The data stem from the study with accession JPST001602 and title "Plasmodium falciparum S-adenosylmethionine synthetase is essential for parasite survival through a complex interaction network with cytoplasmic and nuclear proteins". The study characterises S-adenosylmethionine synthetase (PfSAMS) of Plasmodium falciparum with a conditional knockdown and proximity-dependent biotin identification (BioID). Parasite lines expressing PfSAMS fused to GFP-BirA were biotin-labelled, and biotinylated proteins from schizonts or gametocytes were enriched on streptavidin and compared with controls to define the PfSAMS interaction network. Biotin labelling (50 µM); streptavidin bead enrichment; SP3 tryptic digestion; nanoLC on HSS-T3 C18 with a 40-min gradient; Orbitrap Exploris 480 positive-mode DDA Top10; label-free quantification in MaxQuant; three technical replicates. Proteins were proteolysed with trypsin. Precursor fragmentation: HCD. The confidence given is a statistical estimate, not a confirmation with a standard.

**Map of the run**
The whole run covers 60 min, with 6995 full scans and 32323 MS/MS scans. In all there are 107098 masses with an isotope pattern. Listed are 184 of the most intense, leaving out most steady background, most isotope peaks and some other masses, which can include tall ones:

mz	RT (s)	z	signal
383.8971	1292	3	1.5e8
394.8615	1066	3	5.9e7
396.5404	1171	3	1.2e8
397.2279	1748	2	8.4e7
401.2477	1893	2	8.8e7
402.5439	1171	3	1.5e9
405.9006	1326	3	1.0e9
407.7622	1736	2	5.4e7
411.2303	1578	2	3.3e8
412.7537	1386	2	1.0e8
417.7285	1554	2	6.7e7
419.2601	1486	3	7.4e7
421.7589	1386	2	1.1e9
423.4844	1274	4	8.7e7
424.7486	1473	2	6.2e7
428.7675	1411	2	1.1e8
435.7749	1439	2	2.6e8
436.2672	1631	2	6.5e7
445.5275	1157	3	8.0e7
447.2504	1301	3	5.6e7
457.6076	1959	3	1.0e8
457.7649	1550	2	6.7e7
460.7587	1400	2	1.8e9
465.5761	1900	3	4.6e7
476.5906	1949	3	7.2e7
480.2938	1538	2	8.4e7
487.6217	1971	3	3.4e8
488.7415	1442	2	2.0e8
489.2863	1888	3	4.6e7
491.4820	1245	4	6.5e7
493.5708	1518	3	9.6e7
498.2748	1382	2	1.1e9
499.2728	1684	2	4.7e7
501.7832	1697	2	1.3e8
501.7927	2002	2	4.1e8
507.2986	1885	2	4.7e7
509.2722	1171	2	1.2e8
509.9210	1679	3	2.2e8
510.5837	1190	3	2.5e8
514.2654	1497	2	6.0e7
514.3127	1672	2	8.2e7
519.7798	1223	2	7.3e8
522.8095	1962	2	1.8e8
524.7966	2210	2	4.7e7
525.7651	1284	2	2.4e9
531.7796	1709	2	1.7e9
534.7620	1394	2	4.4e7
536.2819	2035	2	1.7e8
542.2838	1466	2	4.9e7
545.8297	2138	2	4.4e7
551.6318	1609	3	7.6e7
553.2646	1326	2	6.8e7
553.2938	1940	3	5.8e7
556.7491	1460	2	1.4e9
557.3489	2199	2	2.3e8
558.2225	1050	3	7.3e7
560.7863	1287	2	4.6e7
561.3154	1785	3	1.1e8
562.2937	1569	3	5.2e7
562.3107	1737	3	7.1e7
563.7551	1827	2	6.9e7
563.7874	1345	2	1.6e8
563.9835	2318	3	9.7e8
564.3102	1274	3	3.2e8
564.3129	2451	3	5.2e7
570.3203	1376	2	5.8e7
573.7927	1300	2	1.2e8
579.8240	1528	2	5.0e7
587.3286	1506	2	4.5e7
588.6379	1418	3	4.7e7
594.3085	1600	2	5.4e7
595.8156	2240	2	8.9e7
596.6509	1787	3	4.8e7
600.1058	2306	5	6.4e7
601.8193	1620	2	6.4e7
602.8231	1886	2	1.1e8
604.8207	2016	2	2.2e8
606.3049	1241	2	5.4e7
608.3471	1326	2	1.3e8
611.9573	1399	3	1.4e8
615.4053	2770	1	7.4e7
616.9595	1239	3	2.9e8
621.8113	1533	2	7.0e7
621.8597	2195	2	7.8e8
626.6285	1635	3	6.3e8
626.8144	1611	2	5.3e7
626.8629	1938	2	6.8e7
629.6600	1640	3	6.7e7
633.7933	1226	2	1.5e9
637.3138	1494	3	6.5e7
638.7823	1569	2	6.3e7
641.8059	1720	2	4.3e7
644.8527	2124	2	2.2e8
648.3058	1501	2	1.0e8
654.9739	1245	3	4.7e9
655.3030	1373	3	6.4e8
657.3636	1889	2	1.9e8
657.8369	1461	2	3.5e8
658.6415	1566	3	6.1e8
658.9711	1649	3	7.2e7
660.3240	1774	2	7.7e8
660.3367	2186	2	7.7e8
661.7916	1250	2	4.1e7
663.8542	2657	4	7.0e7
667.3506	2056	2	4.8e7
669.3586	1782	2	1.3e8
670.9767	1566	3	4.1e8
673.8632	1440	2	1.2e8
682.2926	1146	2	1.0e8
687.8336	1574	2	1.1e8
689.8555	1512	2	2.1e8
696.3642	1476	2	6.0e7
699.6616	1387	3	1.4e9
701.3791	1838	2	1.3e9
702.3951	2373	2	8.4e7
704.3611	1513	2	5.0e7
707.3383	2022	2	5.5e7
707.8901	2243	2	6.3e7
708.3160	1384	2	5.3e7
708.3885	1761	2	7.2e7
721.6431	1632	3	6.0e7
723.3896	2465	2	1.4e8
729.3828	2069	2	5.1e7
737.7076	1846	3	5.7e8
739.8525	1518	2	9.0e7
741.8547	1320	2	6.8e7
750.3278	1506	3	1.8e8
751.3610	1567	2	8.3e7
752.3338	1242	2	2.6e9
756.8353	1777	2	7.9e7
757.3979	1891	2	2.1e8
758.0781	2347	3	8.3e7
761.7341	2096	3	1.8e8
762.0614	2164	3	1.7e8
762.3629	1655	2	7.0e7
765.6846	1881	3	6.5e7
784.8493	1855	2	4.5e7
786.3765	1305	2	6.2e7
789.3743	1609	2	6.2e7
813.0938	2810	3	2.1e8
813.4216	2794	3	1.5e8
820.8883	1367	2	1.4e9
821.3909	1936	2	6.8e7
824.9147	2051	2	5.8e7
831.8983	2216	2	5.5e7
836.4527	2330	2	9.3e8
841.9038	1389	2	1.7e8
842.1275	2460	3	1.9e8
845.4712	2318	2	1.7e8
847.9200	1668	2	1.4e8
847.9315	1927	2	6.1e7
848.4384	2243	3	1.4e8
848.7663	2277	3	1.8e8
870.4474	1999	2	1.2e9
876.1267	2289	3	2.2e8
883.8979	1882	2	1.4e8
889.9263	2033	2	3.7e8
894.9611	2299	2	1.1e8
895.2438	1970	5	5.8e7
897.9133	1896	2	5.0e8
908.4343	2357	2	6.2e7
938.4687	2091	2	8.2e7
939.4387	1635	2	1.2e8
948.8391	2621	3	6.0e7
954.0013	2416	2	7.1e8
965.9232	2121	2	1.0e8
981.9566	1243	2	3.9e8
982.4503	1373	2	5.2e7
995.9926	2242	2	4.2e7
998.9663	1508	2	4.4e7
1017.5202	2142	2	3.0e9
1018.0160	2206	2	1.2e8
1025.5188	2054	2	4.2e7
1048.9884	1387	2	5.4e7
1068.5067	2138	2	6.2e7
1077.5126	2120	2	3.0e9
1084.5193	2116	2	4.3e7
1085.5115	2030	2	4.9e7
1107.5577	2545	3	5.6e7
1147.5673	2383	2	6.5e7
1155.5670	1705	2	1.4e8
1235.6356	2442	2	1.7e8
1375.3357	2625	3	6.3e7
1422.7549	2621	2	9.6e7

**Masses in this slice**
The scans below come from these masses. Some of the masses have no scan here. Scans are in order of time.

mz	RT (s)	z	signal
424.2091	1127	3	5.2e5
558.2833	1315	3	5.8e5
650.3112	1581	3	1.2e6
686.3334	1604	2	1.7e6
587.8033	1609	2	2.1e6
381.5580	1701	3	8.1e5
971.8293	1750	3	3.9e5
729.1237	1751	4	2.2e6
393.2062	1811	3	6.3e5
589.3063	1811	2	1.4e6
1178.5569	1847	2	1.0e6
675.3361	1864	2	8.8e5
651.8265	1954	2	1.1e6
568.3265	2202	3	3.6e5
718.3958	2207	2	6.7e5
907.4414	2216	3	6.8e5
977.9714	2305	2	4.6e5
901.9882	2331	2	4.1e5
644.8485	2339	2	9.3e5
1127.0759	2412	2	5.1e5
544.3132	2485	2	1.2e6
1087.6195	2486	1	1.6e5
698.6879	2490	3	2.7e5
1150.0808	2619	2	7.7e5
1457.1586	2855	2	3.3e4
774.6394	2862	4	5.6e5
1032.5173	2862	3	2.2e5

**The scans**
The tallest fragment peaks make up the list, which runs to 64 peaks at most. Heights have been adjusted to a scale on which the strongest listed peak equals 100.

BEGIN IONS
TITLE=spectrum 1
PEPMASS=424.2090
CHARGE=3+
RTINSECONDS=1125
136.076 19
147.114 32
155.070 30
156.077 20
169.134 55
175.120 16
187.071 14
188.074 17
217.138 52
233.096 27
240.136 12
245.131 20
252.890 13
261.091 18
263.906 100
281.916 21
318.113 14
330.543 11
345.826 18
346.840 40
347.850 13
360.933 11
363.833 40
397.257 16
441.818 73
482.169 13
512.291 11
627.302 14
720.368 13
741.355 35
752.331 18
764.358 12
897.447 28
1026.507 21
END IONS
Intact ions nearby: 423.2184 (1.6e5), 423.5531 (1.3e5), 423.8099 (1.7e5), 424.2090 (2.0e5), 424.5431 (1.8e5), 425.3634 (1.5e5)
Candidate sequences:
* IMEGVNDDHIK [99%]
Fragment assignments: y1 at 147.11; a2 at 217.14; b2 at 245.13; MEG internal at 318.11; y3 at 397.26; y4 at 512.29; y6 at 741.36; y8 at 897.45

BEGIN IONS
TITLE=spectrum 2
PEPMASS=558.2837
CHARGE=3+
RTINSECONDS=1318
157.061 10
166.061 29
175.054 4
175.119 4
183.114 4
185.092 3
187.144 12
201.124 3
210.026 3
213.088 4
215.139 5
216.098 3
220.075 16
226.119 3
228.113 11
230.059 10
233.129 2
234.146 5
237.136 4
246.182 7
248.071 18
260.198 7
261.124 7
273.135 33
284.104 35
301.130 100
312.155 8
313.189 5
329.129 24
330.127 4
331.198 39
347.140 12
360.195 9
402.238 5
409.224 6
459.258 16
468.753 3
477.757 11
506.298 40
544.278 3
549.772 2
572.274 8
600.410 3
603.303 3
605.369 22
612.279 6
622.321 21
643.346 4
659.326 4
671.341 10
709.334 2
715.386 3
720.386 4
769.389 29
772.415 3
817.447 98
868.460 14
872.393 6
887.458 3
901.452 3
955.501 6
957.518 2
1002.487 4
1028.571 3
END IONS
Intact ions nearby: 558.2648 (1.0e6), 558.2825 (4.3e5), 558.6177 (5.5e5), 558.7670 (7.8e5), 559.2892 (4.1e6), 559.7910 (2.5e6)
Candidate sequences:
* NEYTHANNENIILK [90%]
Fragment assignments: y3(2+) at 187.14; a2 at 216.10; y2 at 260.20; y5 at 600.41; y12(2+) at 715.39; y9 at 1028.57
Likely interfering peptide: C(+57.02)SVFYGAPSK/2 at m/z 558.27, with y2 at 234.15; b2 at 248.07; y3 at 331.20; b3 at 347.14; y4 at 402.24; y5 at 459.26; y6 at 622.32; y7 at 769.39; y8 at 868.46

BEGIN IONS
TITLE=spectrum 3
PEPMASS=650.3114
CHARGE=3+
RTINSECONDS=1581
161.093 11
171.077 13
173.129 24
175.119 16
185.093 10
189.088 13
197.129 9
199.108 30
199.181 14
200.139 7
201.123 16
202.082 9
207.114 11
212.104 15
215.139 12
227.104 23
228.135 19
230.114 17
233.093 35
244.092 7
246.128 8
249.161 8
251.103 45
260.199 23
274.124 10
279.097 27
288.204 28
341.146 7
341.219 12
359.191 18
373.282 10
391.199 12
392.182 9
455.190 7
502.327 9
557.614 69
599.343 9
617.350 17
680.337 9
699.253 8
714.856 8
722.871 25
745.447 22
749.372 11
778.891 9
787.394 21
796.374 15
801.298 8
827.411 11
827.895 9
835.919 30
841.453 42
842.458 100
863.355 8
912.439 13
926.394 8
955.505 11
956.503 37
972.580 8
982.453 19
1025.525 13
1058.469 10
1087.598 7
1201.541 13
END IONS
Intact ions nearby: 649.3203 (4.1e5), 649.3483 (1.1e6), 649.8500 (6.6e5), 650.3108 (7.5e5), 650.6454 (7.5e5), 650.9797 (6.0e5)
Candidate sequences:
* YDPENNEDNIKDELLK [99%]
Fragment assignments: a2 at 251.10; y2 at 260.20; b2 at 279.10; PEN internal at 341.15; y3 at 373.28; PENN internal at 455.19; y4 at 502.33; y14(3+) at 557.61; y5-H2O at 599.34; y5 at 617.35; y12(2+) at 722.87; y6 at 745.45; y13(2+) at 787.39; y14-NH3(2+) at 827.41; y14(2+) at 835.92; y8 at 972.58; y9 at 1087.60

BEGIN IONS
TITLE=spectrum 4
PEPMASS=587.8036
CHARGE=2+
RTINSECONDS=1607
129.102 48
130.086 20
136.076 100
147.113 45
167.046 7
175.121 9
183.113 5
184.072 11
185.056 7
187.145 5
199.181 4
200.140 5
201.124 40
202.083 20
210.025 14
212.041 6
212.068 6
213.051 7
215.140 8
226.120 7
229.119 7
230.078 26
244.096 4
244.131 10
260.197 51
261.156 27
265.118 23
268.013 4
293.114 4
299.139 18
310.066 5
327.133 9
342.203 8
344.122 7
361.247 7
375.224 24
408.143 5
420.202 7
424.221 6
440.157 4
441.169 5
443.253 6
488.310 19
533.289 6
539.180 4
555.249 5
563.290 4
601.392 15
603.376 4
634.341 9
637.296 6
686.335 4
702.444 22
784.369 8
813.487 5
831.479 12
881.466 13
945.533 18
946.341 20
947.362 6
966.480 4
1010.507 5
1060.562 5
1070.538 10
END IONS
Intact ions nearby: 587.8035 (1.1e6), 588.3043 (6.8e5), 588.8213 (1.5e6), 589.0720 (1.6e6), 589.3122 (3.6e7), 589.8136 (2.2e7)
Candidate sequences:
* NDNETLIDIK [99%]
Fragment assignments: y1-H2O at 129.10; y1-NH3 at 130.09; y1 at 147.11; a2 at 202.08; b2-H2O at 212.07; b2-NH3 at 213.05; b2 at 230.08; y2 at 260.20; LID internal at 342.20; b3 at 344.12; y3 at 375.22; TLID internal at 443.25; y4 at 488.31; y5 at 601.39; y6 at 702.44; y7-H2O at 813.49; y7 at 831.48; y8 at 945.53; y9 at 1060.56

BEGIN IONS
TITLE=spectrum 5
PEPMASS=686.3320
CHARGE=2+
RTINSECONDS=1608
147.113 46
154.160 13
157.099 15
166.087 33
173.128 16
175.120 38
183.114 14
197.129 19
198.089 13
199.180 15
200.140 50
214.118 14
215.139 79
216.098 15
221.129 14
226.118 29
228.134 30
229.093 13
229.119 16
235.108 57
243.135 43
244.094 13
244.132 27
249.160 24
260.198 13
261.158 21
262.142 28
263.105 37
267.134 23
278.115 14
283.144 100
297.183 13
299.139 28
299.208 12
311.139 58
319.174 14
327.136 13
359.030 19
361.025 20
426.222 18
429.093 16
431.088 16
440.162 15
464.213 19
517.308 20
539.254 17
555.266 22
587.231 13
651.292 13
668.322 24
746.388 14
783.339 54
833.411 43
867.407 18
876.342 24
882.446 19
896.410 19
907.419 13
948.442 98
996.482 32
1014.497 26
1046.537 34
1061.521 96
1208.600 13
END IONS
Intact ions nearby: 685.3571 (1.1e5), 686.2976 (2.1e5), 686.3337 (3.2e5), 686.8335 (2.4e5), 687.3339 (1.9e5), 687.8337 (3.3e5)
Candidate sequences:
* YFIDSNDVVSGR [99%]
Fragment assignments: y1 at 175.12; VSG-H2O internal at 226.12; VSG internal at 244.13; a2 at 283.14; b2 at 311.14; y3 at 319.17; y5 at 517.31; b4 at 539.25; y7 at 746.39; y8 at 833.41; y9 at 948.44; y10 at 1061.52; y11 at 1208.60

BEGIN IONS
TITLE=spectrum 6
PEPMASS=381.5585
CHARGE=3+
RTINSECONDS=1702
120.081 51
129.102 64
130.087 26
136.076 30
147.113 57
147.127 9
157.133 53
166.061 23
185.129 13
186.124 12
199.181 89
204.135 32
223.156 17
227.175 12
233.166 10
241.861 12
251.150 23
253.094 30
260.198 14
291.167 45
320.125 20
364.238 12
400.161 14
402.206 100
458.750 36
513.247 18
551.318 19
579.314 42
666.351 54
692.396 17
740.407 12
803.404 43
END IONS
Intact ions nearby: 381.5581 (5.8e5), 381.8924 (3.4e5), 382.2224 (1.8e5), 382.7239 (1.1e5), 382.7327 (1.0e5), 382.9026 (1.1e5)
Candidate sequences:
* IIIHDFISGK [99%]
Fragment assignments: immonium F at 120.08; y1-H2O at 129.10; y1-NH3 at 130.09; y1 at 147.11; y2-H2O at 186.12; a2 at 199.18; y2 at 204.14; IH-CO internal at 223.16; b2 at 227.18; IH internal at 251.15; HD internal at 253.09; y3 at 291.17; HDF internal at 400.16; y7(2+) at 402.21; y8(2+) at 458.75; IHDF internal at 513.25; y5 at 551.32; y6 at 666.35; y7 at 803.40

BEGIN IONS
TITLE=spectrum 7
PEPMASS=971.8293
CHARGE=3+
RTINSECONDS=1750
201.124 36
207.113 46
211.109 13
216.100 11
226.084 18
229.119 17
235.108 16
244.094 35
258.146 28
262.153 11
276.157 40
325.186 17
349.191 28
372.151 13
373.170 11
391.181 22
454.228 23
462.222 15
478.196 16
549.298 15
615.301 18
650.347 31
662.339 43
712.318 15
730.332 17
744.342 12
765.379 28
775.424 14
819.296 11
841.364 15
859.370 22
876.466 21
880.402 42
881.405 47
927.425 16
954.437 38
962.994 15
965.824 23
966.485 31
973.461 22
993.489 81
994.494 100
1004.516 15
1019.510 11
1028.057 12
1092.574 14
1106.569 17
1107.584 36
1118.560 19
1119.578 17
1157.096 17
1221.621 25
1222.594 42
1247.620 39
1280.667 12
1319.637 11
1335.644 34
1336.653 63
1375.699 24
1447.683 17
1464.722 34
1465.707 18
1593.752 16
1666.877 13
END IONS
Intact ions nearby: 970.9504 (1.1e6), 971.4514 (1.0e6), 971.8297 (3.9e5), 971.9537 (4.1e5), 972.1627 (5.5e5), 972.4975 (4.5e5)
Candidate sequences:
* EVEDKEEIPINELKENQTISLADEK [99%]
Fragment assignments: a2 at 201.12; b2-H2O at 211.11; b2 at 229.12; y2-H2O at 258.15; y2 at 276.16; PIN internal at 325.19; ENQ internal at 372.15; y3-H2O at 373.17; y3 at 391.18; PINE internal at 454.23; y4 at 462.22; y11-H2O(2+) at 615.30; y6 at 662.34; b6-H2O at 712.32; b6 at 730.33; y7 at 775.42; b7-H2O at 841.36; b7 at 859.37; y8 at 876.47; b8-H2O at 954.44; y17-NH3(2+) at 962.99; p-H2O(3+) at 965.82; y9 at 1004.52; b17(2+) at 1019.51; y18(2+) at 1028.06; y19(2+) at 1092.57; y10 at 1118.56; y20(2+) at 1157.10; y11 at 1247.62; b23(2+) at 1319.64; y12 at 1375.70; b14 at 1666.88
Likely interfering peptide: SFNEQNDILDDTSLSSR/2 at m/z 970.95, with b2 at 235.11; y2 at 262.15; b4 at 478.20; y5 at 549.30; y6 at 650.35; y7 at 765.38; y8 at 880.40; y9 at 993.49; y10 at 1106.57; y12 at 1335.64

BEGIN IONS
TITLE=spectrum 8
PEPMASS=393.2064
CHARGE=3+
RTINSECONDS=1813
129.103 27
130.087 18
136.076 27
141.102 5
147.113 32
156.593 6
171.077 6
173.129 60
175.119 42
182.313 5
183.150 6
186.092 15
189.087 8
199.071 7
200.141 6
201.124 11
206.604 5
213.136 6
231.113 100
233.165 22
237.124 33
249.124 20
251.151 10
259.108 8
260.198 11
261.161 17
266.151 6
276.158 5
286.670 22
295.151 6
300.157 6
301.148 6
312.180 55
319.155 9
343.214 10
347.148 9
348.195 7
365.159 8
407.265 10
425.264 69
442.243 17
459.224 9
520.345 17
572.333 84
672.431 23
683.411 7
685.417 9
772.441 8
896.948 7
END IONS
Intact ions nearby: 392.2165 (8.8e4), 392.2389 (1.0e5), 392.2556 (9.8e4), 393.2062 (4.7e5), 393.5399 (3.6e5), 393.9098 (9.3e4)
Candidate sequences:
* EFESLFIHR [99%]
Fragment assignments: y2(2+) at 156.59; y1 at 175.12; y3(2+) at 213.14; a2 at 249.12; b2-H2O at 259.11; y4(2+) at 286.67; y2-NH3 at 295.15; y2 at 312.18; y5(2+) at 343.21; SLF internal at 348.20; y3 at 425.26; y7-H2O(2+) at 442.24; y4 at 572.33; y5 at 685.42; y6 at 772.44

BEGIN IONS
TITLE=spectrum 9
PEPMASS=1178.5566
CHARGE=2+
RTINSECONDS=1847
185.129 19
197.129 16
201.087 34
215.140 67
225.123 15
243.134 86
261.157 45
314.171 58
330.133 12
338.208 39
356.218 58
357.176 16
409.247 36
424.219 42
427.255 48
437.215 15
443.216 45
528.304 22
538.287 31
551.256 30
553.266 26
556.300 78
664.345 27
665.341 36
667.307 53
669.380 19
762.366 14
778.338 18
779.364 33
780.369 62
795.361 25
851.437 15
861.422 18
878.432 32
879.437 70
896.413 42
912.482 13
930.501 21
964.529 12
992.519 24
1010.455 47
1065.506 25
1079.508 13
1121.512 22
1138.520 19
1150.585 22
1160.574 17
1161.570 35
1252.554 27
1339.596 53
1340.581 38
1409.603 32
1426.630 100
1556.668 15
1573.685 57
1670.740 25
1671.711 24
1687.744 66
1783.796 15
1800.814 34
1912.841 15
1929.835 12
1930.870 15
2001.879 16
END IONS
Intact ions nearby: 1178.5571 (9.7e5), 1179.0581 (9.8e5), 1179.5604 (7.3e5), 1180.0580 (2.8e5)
Candidate sequences:
* EIIAELNFSSNQNTQNEYNK [99%]
Fragment assignments: IA internal at 185.13; AE internal at 201.09; a2 at 215.14; b2-H2O at 225.12; b2 at 243.13; y2 at 261.16; IAE internal at 314.17; b3-H2O at 338.21; b3 at 356.22; ELN internal at 357.18; b4-H2O at 409.25; y3 at 424.22; b4 at 427.26; a5 at 528.30; b5-H2O at 538.29; y4 at 553.27; b5 at 556.30; y5 at 667.31; b6 at 669.38; y6-NH3 at 778.34; y6 at 795.36; y7 at 896.41; b8-H2O at 912.48; b8 at 930.50; y8 at 1010.46; y9 at 1138.52; y10 at 1252.55; y11 at 1339.60; y12-NH3 at 1409.60; y12 at 1426.63; y13-NH3 at 1556.67; y13 at 1573.69; y14 at 1687.74; y15-NH3 at 1783.80; y15 at 1800.81; y16-NH3 at 1912.84; y16 at 1929.84

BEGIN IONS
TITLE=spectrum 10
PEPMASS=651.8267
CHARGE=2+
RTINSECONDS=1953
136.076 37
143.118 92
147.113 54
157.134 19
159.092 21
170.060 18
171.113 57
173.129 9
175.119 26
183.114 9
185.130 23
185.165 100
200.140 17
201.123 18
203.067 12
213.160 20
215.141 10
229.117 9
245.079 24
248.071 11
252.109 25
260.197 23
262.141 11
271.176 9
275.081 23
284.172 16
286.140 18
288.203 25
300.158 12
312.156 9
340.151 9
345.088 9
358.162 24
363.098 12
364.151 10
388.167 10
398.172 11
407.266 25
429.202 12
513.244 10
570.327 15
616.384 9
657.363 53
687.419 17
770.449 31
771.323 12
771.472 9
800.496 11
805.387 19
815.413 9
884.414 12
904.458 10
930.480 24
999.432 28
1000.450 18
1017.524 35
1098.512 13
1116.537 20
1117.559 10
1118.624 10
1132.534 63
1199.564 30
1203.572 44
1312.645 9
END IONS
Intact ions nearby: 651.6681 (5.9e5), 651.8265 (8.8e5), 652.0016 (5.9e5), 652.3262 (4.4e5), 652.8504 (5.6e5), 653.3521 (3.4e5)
Candidate sequences:
* VADSC(+57.02)ISYFLK [99%]
Fragment assignments: immonium Y at 136.08; a2 at 143.12; y1 at 147.11; b2 at 171.11; IS-CO internal at 173.13; IS-H2O internal at 183.11; IS internal at 201.12; DS internal at 203.07; SC(+57.02) internal at 248.07; y2 at 260.20; b3 at 286.14; DSC(+57.02)-H2O internal at 345.09; DSC(+57.02) internal at 363.10; SYF internal at 398.17; y3 at 407.27; y4 at 570.33; y5 at 657.36; y6 at 770.45; y7 at 930.48; y9 at 1132.53; y10 at 1203.57
Likely interfering peptide: VIEDIALTVDIEENDHK/3 at m/z 651.67, with b2 at 213.16; y2 at 284.17; y4 at 513.24; y6 at 771.32; y7 at 884.41; y8 at 999.43; y9 at 1098.51; y11 at 1312.65

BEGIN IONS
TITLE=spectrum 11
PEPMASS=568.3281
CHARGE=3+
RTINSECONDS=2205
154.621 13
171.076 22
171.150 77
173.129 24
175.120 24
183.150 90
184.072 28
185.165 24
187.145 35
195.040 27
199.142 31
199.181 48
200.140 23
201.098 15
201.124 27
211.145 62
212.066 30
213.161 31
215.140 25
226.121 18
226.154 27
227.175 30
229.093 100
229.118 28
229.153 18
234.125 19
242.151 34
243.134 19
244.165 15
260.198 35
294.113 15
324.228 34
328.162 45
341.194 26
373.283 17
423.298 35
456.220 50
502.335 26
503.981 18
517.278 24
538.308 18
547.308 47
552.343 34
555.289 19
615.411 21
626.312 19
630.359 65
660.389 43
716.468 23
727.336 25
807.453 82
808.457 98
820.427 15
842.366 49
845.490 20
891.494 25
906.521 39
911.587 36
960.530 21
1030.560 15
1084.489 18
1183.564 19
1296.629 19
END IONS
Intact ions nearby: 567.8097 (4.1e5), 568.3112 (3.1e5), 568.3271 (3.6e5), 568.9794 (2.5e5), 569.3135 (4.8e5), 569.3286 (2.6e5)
Candidate sequences:
* KPQYLIDETIEILK [90%]
Fragment assignments: y3(2+) at 187.15; b2 at 226.15; y2 at 260.20; y3 at 373.28; b4 at 517.28; y5 at 615.41; b5 at 630.36; y6 at 716.47; y7 at 845.49; y8 at 960.53
Likely interfering peptide: NNVFLQMLR/2 at m/z 567.81, with y1 at 175.12; b2 at 229.09; b3 at 328.16; y5 at 660.39; y6 at 807.45; y7 at 906.52

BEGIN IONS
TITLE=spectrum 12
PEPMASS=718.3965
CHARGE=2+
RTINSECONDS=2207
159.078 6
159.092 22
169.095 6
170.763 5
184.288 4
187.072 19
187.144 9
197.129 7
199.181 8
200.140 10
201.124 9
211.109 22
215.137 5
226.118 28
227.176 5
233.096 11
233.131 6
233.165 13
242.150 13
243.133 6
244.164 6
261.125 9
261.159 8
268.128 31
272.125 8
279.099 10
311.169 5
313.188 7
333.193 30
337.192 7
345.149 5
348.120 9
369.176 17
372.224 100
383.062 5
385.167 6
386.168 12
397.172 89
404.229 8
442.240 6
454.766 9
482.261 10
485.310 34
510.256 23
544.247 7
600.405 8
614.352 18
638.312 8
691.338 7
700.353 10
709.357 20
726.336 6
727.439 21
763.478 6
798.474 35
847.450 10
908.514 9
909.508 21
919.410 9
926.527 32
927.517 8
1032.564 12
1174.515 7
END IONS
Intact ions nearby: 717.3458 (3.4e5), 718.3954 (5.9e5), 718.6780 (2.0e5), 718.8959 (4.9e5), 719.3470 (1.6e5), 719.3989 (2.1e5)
Candidate sequences: unassigned

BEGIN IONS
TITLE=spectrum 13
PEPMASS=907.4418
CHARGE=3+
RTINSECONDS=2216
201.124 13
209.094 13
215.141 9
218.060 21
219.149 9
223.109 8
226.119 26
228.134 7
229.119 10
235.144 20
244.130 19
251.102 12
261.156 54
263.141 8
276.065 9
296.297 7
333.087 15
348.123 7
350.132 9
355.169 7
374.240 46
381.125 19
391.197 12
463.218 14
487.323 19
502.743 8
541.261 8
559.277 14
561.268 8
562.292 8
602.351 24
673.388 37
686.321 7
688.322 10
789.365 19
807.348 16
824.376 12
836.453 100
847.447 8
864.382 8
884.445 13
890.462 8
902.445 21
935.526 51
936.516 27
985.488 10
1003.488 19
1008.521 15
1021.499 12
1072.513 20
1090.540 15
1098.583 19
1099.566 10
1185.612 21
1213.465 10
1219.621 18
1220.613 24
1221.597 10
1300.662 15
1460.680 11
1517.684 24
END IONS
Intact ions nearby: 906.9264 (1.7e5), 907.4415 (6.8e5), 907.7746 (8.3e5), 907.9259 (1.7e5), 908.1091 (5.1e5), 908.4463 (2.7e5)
Candidate sequences:
* DKSEVETLTSLGC(+57.02)DSYVYADIINK [99%]
Fragment assignments: SL internal at 201.12; TL internal at 215.14; GC(+57.02) internal at 218.06; SY-CO internal at 223.11; b2-H2O at 226.12; IN internal at 228.13; EV internal at 229.12; YV-CO internal at 235.14; b2 at 244.13; SY internal at 251.10; y2 at 261.16; YV internal at 263.14; C(+57.02)D internal at 276.07; GC(+57.02)D internal at 333.09; YAD internal at 350.13; y3 at 374.24; YADI internal at 463.22; y4 at 487.32; b5-H2O at 541.26; b5 at 559.28; y5 at 602.35; y6 at 673.39; b6 at 688.32; b7 at 789.37; y7 at 836.45; b8-H2O at 884.45; b8 at 902.45; y8 at 935.53; b9-H2O at 985.49; b9 at 1003.49; b10-H2O at 1072.51; b10 at 1090.54; y9 at 1098.58; y10 at 1185.61; b22-H2O(2+) at 1221.60; y11 at 1300.66; y12 at 1460.68; y13 at 1517.68

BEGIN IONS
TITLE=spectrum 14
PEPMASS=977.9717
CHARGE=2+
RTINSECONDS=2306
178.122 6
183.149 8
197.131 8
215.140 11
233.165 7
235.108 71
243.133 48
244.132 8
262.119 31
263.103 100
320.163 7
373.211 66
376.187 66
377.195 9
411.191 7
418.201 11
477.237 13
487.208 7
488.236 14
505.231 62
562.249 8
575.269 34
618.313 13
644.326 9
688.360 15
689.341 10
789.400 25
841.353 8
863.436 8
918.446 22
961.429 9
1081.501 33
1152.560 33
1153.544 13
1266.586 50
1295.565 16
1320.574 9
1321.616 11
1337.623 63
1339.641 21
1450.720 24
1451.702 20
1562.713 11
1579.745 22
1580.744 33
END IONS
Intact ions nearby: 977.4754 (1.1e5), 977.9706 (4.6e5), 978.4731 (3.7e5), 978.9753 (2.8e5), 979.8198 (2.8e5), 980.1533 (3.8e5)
Candidate sequences:
* DFIEIANAYETLSDPEK [99%]
Fragment assignments: TL-H2O internal at 197.13; TL internal at 215.14; a2 at 235.11; IE internal at 243.13; b2 at 263.10; y3 at 373.21; b3 at 376.19; a4 at 477.24; y4 at 488.24; b4 at 505.23; y5 at 575.27; b5 at 618.31; y6 at 688.36; b6 at 689.34; y7 at 789.40; y8 at 918.45; y9 at 1081.50; y10 at 1152.56; y11 at 1266.59; y12 at 1337.62; y13 at 1450.72; y14-NH3 at 1562.71; y14 at 1579.75; y14+i at 1580.74

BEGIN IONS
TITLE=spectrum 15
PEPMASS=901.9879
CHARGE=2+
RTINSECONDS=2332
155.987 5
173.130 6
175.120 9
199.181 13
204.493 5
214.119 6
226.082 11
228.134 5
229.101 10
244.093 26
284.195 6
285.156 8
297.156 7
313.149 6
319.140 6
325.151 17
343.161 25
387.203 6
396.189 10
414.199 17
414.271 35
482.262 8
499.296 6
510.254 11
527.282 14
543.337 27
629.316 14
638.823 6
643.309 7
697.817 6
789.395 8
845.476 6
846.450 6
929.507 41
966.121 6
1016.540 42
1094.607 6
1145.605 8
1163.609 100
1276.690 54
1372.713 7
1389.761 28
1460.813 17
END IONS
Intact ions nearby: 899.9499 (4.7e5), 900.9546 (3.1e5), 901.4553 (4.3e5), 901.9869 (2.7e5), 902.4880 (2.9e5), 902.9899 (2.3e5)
Candidate sequences:
* ENVALIFSPSLNTELR [99%]
Fragment assignments: y1 at 175.12; NV internal at 214.12; b2-H2O at 226.08; LN internal at 228.13; b2 at 244.09; VAL internal at 284.20; NVA internal at 285.16; b3-H2O at 325.15; b3 at 343.16; b4-H2O at 396.19; b4 at 414.20; b5-NH3 at 510.25; b5 at 527.28; y8 at 929.51; y9 at 1016.54; y10-H2O at 1145.61; y10 at 1163.61; y11 at 1276.69; y13 at 1460.81

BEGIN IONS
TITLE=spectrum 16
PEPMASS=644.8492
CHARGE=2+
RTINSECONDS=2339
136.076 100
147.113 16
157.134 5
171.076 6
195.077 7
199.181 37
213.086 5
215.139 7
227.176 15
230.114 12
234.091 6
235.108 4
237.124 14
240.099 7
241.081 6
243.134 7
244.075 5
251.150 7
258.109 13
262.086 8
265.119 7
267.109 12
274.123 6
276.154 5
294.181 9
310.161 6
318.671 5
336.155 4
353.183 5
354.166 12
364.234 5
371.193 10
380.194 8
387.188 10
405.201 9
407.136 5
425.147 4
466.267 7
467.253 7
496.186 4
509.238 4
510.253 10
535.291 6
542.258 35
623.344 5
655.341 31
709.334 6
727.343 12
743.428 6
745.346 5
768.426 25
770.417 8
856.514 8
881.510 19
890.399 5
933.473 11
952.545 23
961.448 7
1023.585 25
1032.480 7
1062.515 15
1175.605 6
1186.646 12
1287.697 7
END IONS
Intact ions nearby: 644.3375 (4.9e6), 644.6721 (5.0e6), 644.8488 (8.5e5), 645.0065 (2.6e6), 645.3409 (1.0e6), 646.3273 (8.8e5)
Candidate sequences:
* ILEYFISEFK [99%]
Fragment assignments: immonium Y at 136.08; y1 at 147.11; a2 at 199.18; b2 at 227.18; y2 at 294.18; y4 at 510.25; y5 at 623.34; y6 at 770.42; y7 at 933.47; y8 at 1062.52; y9 at 1175.61
Likely interfering peptide: QELLC(+57.02)TYAALILHEEK/3 at m/z 644.34, with b2 at 258.11; y2 at 276.15; b3 at 371.19; y3 at 405.20; y4 at 542.26; y5 at 655.34; y6 at 768.43; y7 at 881.51; y8 at 952.55; y9 at 1023.59; y10 at 1186.65; y11 at 1287.70

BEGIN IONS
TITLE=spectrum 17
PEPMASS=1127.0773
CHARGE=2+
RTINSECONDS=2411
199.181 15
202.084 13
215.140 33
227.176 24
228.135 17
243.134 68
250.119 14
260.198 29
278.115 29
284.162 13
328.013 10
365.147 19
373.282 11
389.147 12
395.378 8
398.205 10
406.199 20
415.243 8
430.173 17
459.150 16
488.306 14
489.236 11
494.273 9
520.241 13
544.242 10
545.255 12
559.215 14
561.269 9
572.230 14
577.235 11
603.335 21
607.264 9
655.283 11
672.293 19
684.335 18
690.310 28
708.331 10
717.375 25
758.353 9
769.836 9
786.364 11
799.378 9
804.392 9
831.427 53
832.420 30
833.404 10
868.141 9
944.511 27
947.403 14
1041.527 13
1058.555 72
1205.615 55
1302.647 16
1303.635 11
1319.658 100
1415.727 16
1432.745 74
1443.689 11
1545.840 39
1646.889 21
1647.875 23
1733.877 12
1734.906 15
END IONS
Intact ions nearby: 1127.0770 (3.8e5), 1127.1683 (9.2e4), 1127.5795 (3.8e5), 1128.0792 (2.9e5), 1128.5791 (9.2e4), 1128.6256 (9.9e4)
Candidate sequences:
* IEYNSTLLNFNINNDDILK [99%]
Fragment assignments: LL-CO internal at 199.18; NS internal at 202.08; a2 at 215.14; LL internal at 227.18; LN internal at 228.14; b2 at 243.13; YN-CO internal at 250.12; y2 at 260.20; YN internal at 278.12; YNS internal at 365.15; y3 at 373.28; b3 at 406.20; NNDD internal at 459.15; y4 at 488.31; b4 at 520.24; y5 at 603.34; b5 at 607.26; b6-H2O at 690.31; b6 at 708.33; y6 at 717.38; b7-NH3 at 804.39; y7 at 831.43; y8 at 944.51; y9-NH3 at 1041.53; y9 at 1058.56; y10 at 1205.62; y11-NH3 at 1302.65; y11 at 1319.66; y12-NH3 at 1415.73; y12 at 1432.75; y13 at 1545.84; y14 at 1646.89; y15 at 1733.88

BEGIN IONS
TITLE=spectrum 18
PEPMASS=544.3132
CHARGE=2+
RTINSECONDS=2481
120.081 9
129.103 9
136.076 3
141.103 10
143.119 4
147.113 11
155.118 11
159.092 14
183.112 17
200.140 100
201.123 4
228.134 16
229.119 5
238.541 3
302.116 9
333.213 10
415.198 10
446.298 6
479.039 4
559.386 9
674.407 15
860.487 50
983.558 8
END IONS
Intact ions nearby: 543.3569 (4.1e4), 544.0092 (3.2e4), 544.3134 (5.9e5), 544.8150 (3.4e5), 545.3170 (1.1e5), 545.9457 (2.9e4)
Candidate sequences:
* NIWDLLSVK [99%]
Fragment assignments: y1-H2O at 129.10; y1 at 147.11; immonium W at 159.09; LS-H2O internal at 183.11; a2 at 200.14; LS internal at 201.12; b2 at 228.13; DL internal at 229.12; WD internal at 302.12; y3 at 333.21; IWD internal at 415.20; y4 at 446.30; y5 at 559.39; y6 at 674.41; y7 at 860.49

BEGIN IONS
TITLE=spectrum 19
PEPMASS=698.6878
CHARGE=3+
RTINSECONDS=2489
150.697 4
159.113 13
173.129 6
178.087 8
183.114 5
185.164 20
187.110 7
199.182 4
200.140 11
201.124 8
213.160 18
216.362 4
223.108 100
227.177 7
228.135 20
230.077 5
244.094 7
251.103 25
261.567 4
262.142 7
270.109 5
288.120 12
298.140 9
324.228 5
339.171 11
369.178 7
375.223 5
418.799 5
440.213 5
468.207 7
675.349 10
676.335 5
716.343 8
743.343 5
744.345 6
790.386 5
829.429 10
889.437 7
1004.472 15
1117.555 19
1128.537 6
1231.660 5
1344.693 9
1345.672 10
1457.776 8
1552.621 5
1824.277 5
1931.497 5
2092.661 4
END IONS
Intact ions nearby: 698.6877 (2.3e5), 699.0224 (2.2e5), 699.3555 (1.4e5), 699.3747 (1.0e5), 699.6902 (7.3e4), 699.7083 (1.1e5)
Candidate sequences:
* SYADTVLNIIDVDHYIDK [99%]
Fragment assignments: TV-CO internal at 173.13; TV-H2O internal at 183.11; VL-CO internal at 185.16; II-CO internal at 199.18; LN-CO internal at 200.14; TV internal at 201.12; VL internal at 213.16; a2 at 223.11; II internal at 227.18; LN internal at 228.14; b2 at 251.10; y2 at 262.14; ADT-H2O internal at 270.11; ADT internal at 288.12; y3 at 375.22; y5 at 675.35; y6 at 790.39; y14(2+) at 829.43; y7 at 889.44; y8 at 1004.47; y9 at 1117.56; y11 at 1344.69; y12 at 1457.78

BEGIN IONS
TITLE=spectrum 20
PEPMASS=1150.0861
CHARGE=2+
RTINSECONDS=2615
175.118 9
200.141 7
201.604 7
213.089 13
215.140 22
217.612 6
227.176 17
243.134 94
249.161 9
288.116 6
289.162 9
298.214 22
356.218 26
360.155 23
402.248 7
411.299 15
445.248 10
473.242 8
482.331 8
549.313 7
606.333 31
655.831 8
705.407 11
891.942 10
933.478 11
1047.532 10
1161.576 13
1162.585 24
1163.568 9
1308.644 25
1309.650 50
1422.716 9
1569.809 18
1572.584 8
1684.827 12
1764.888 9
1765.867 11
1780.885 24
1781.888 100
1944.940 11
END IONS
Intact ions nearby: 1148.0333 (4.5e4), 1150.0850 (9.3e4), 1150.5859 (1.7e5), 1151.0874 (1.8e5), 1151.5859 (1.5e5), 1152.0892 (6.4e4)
Candidate sequences:
* LEIYPDFIFNNNNVGFINR [99%]
Fragment assignments: y1 at 175.12; PD internal at 213.09; a2 at 215.14; b2 at 243.13; y2 at 289.16; b3 at 356.22; PDF internal at 360.16; y3 at 402.25; PDFI internal at 473.24; y4 at 549.31; y5 at 606.33; y6 at 705.41; y9 at 1047.53; y10 at 1161.58; y11 at 1308.64; y15 at 1780.89

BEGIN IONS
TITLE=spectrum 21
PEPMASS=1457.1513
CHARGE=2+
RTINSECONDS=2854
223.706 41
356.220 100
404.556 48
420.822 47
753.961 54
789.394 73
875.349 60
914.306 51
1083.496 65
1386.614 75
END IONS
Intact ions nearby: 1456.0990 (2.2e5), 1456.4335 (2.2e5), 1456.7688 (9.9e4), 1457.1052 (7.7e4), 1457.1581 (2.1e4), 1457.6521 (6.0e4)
Candidate sequences:
* IIEIDEENFNYFTSDMYFSNFFK [60%]
Fragment assignments: b3 at 356.22; y6 at 789.39; y8 at 1083.50; y11 at 1386.61

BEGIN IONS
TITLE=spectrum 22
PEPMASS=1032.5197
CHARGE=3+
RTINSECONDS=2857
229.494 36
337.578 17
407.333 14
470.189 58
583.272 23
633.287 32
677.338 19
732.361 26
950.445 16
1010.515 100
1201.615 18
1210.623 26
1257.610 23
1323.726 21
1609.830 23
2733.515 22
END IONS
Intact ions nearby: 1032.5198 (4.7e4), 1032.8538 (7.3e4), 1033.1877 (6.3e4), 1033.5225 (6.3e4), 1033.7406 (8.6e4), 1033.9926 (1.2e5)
Candidate sequences:
* DPQEIINNMVDNIEFLSIPHVYTTHR [60%]
Fragment assignments: b4 at 470.19; b5 at 583.27; y5 at 677.34; y8 at 1010.52; y10 at 1210.62; y11 at 1323.73

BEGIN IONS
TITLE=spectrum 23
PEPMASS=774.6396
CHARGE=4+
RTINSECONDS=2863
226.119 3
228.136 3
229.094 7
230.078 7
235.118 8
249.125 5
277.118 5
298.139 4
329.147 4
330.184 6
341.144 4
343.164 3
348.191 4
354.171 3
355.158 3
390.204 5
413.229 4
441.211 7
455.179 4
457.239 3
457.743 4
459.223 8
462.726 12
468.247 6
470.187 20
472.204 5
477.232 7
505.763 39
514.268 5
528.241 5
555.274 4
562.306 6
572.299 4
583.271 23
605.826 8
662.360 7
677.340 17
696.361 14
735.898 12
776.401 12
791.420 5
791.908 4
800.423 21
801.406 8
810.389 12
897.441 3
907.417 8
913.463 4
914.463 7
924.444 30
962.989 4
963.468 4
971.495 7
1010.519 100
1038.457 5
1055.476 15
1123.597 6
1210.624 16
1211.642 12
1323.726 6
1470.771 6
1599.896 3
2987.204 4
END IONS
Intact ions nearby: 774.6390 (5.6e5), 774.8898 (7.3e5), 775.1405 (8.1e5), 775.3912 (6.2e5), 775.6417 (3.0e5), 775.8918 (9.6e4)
Candidate sequences:
* DPQEIINNMVDNIEFLSIPHVYTTHR [98%]
Fragment assignments: PQ internal at 226.12; IN internal at 228.14; NN internal at 229.09; DN internal at 230.08; PH internal at 235.12; y4-NH3(2+) at 249.13; EF internal at 277.12; VDN internal at 329.15; FLS-H2O internal at 330.18; b3 at 341.14; DNI internal at 343.16; FLS internal at 348.19; PQE internal at 355.16; IEF internal at 390.20; y3 at 413.23; y7(2+) at 457.24; y7(2+)+i at 457.74; PQEI internal at 468.25; b4 at 470.19; DNIE internal at 472.20; EFLS internal at 477.23; y8(2+) at 505.76; y4 at 514.27; a5 at 555.27; y9(2+) at 562.31; b5 at 583.27; y10(2+) at 605.83; y11(2+) at 662.36; y5 at 677.34; b6 at 696.36; y12(2+) at 735.90; y6 at 776.40; y13-H2O(2+) at 791.42; y13-NH3(2+) at 791.91; y13(2+) at 800.42; b7 at 810.39; b8-NH3 at 907.42; y7 at 913.46; b8 at 924.44; y16-NH3(2+) at 962.99; y16(2+) at 971.50; y8 at 1010.52; b9-NH3 at 1038.46; b9 at 1055.48; y9 at 1123.60; y10 at 1210.62; y11 at 1323.73; y12 at 1470.77

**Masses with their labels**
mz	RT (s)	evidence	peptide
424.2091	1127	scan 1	IMEGVNDDHIK
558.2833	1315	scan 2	NEYTHANNENIILK
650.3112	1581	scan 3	YDPENNEDNIKDELLK
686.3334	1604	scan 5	YFIDSNDVVSGR
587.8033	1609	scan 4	NDNETLIDIK
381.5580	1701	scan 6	IIIHDFISGK
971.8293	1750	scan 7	EVEDKEEIPINELKENQTISLADEK
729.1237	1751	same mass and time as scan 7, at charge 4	EVEDKEEIPINELKENQTISLADEK
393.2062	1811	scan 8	EFESLFIHR
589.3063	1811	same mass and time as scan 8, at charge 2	EFESLFIHR
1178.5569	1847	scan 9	EIIAELNFSSNQNTQNEYNK
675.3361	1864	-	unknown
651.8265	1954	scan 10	VADSC(+57.02)ISYFLK
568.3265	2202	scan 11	KPQYLIDETIEILK
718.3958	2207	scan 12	unknown
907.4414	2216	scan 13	DKSEVETLTSLGC(+57.02)DSYVYADIINK
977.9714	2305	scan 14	DFIEIANAYETLSDPEK
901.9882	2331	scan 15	ENVALIFSPSLNTELR
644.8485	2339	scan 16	ILEYFISEFK
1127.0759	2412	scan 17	IEYNSTLLNFNINNDDILK
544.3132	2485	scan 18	NIWDLLSVK
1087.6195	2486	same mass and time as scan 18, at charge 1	NIWDLLSVK
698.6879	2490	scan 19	SYADTVLNIIDVDHYIDK
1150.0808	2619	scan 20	LEIYPDFIFNNNNVGFINR
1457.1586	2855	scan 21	IIEIDEENFNYFTSDMYFSNFFK (uncertain)
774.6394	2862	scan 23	DPQEIINNMVDNIEFLSIPHVYTTHR
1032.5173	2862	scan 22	DPQEIINNMVDNIEFLSIPHVYTTHR (uncertain)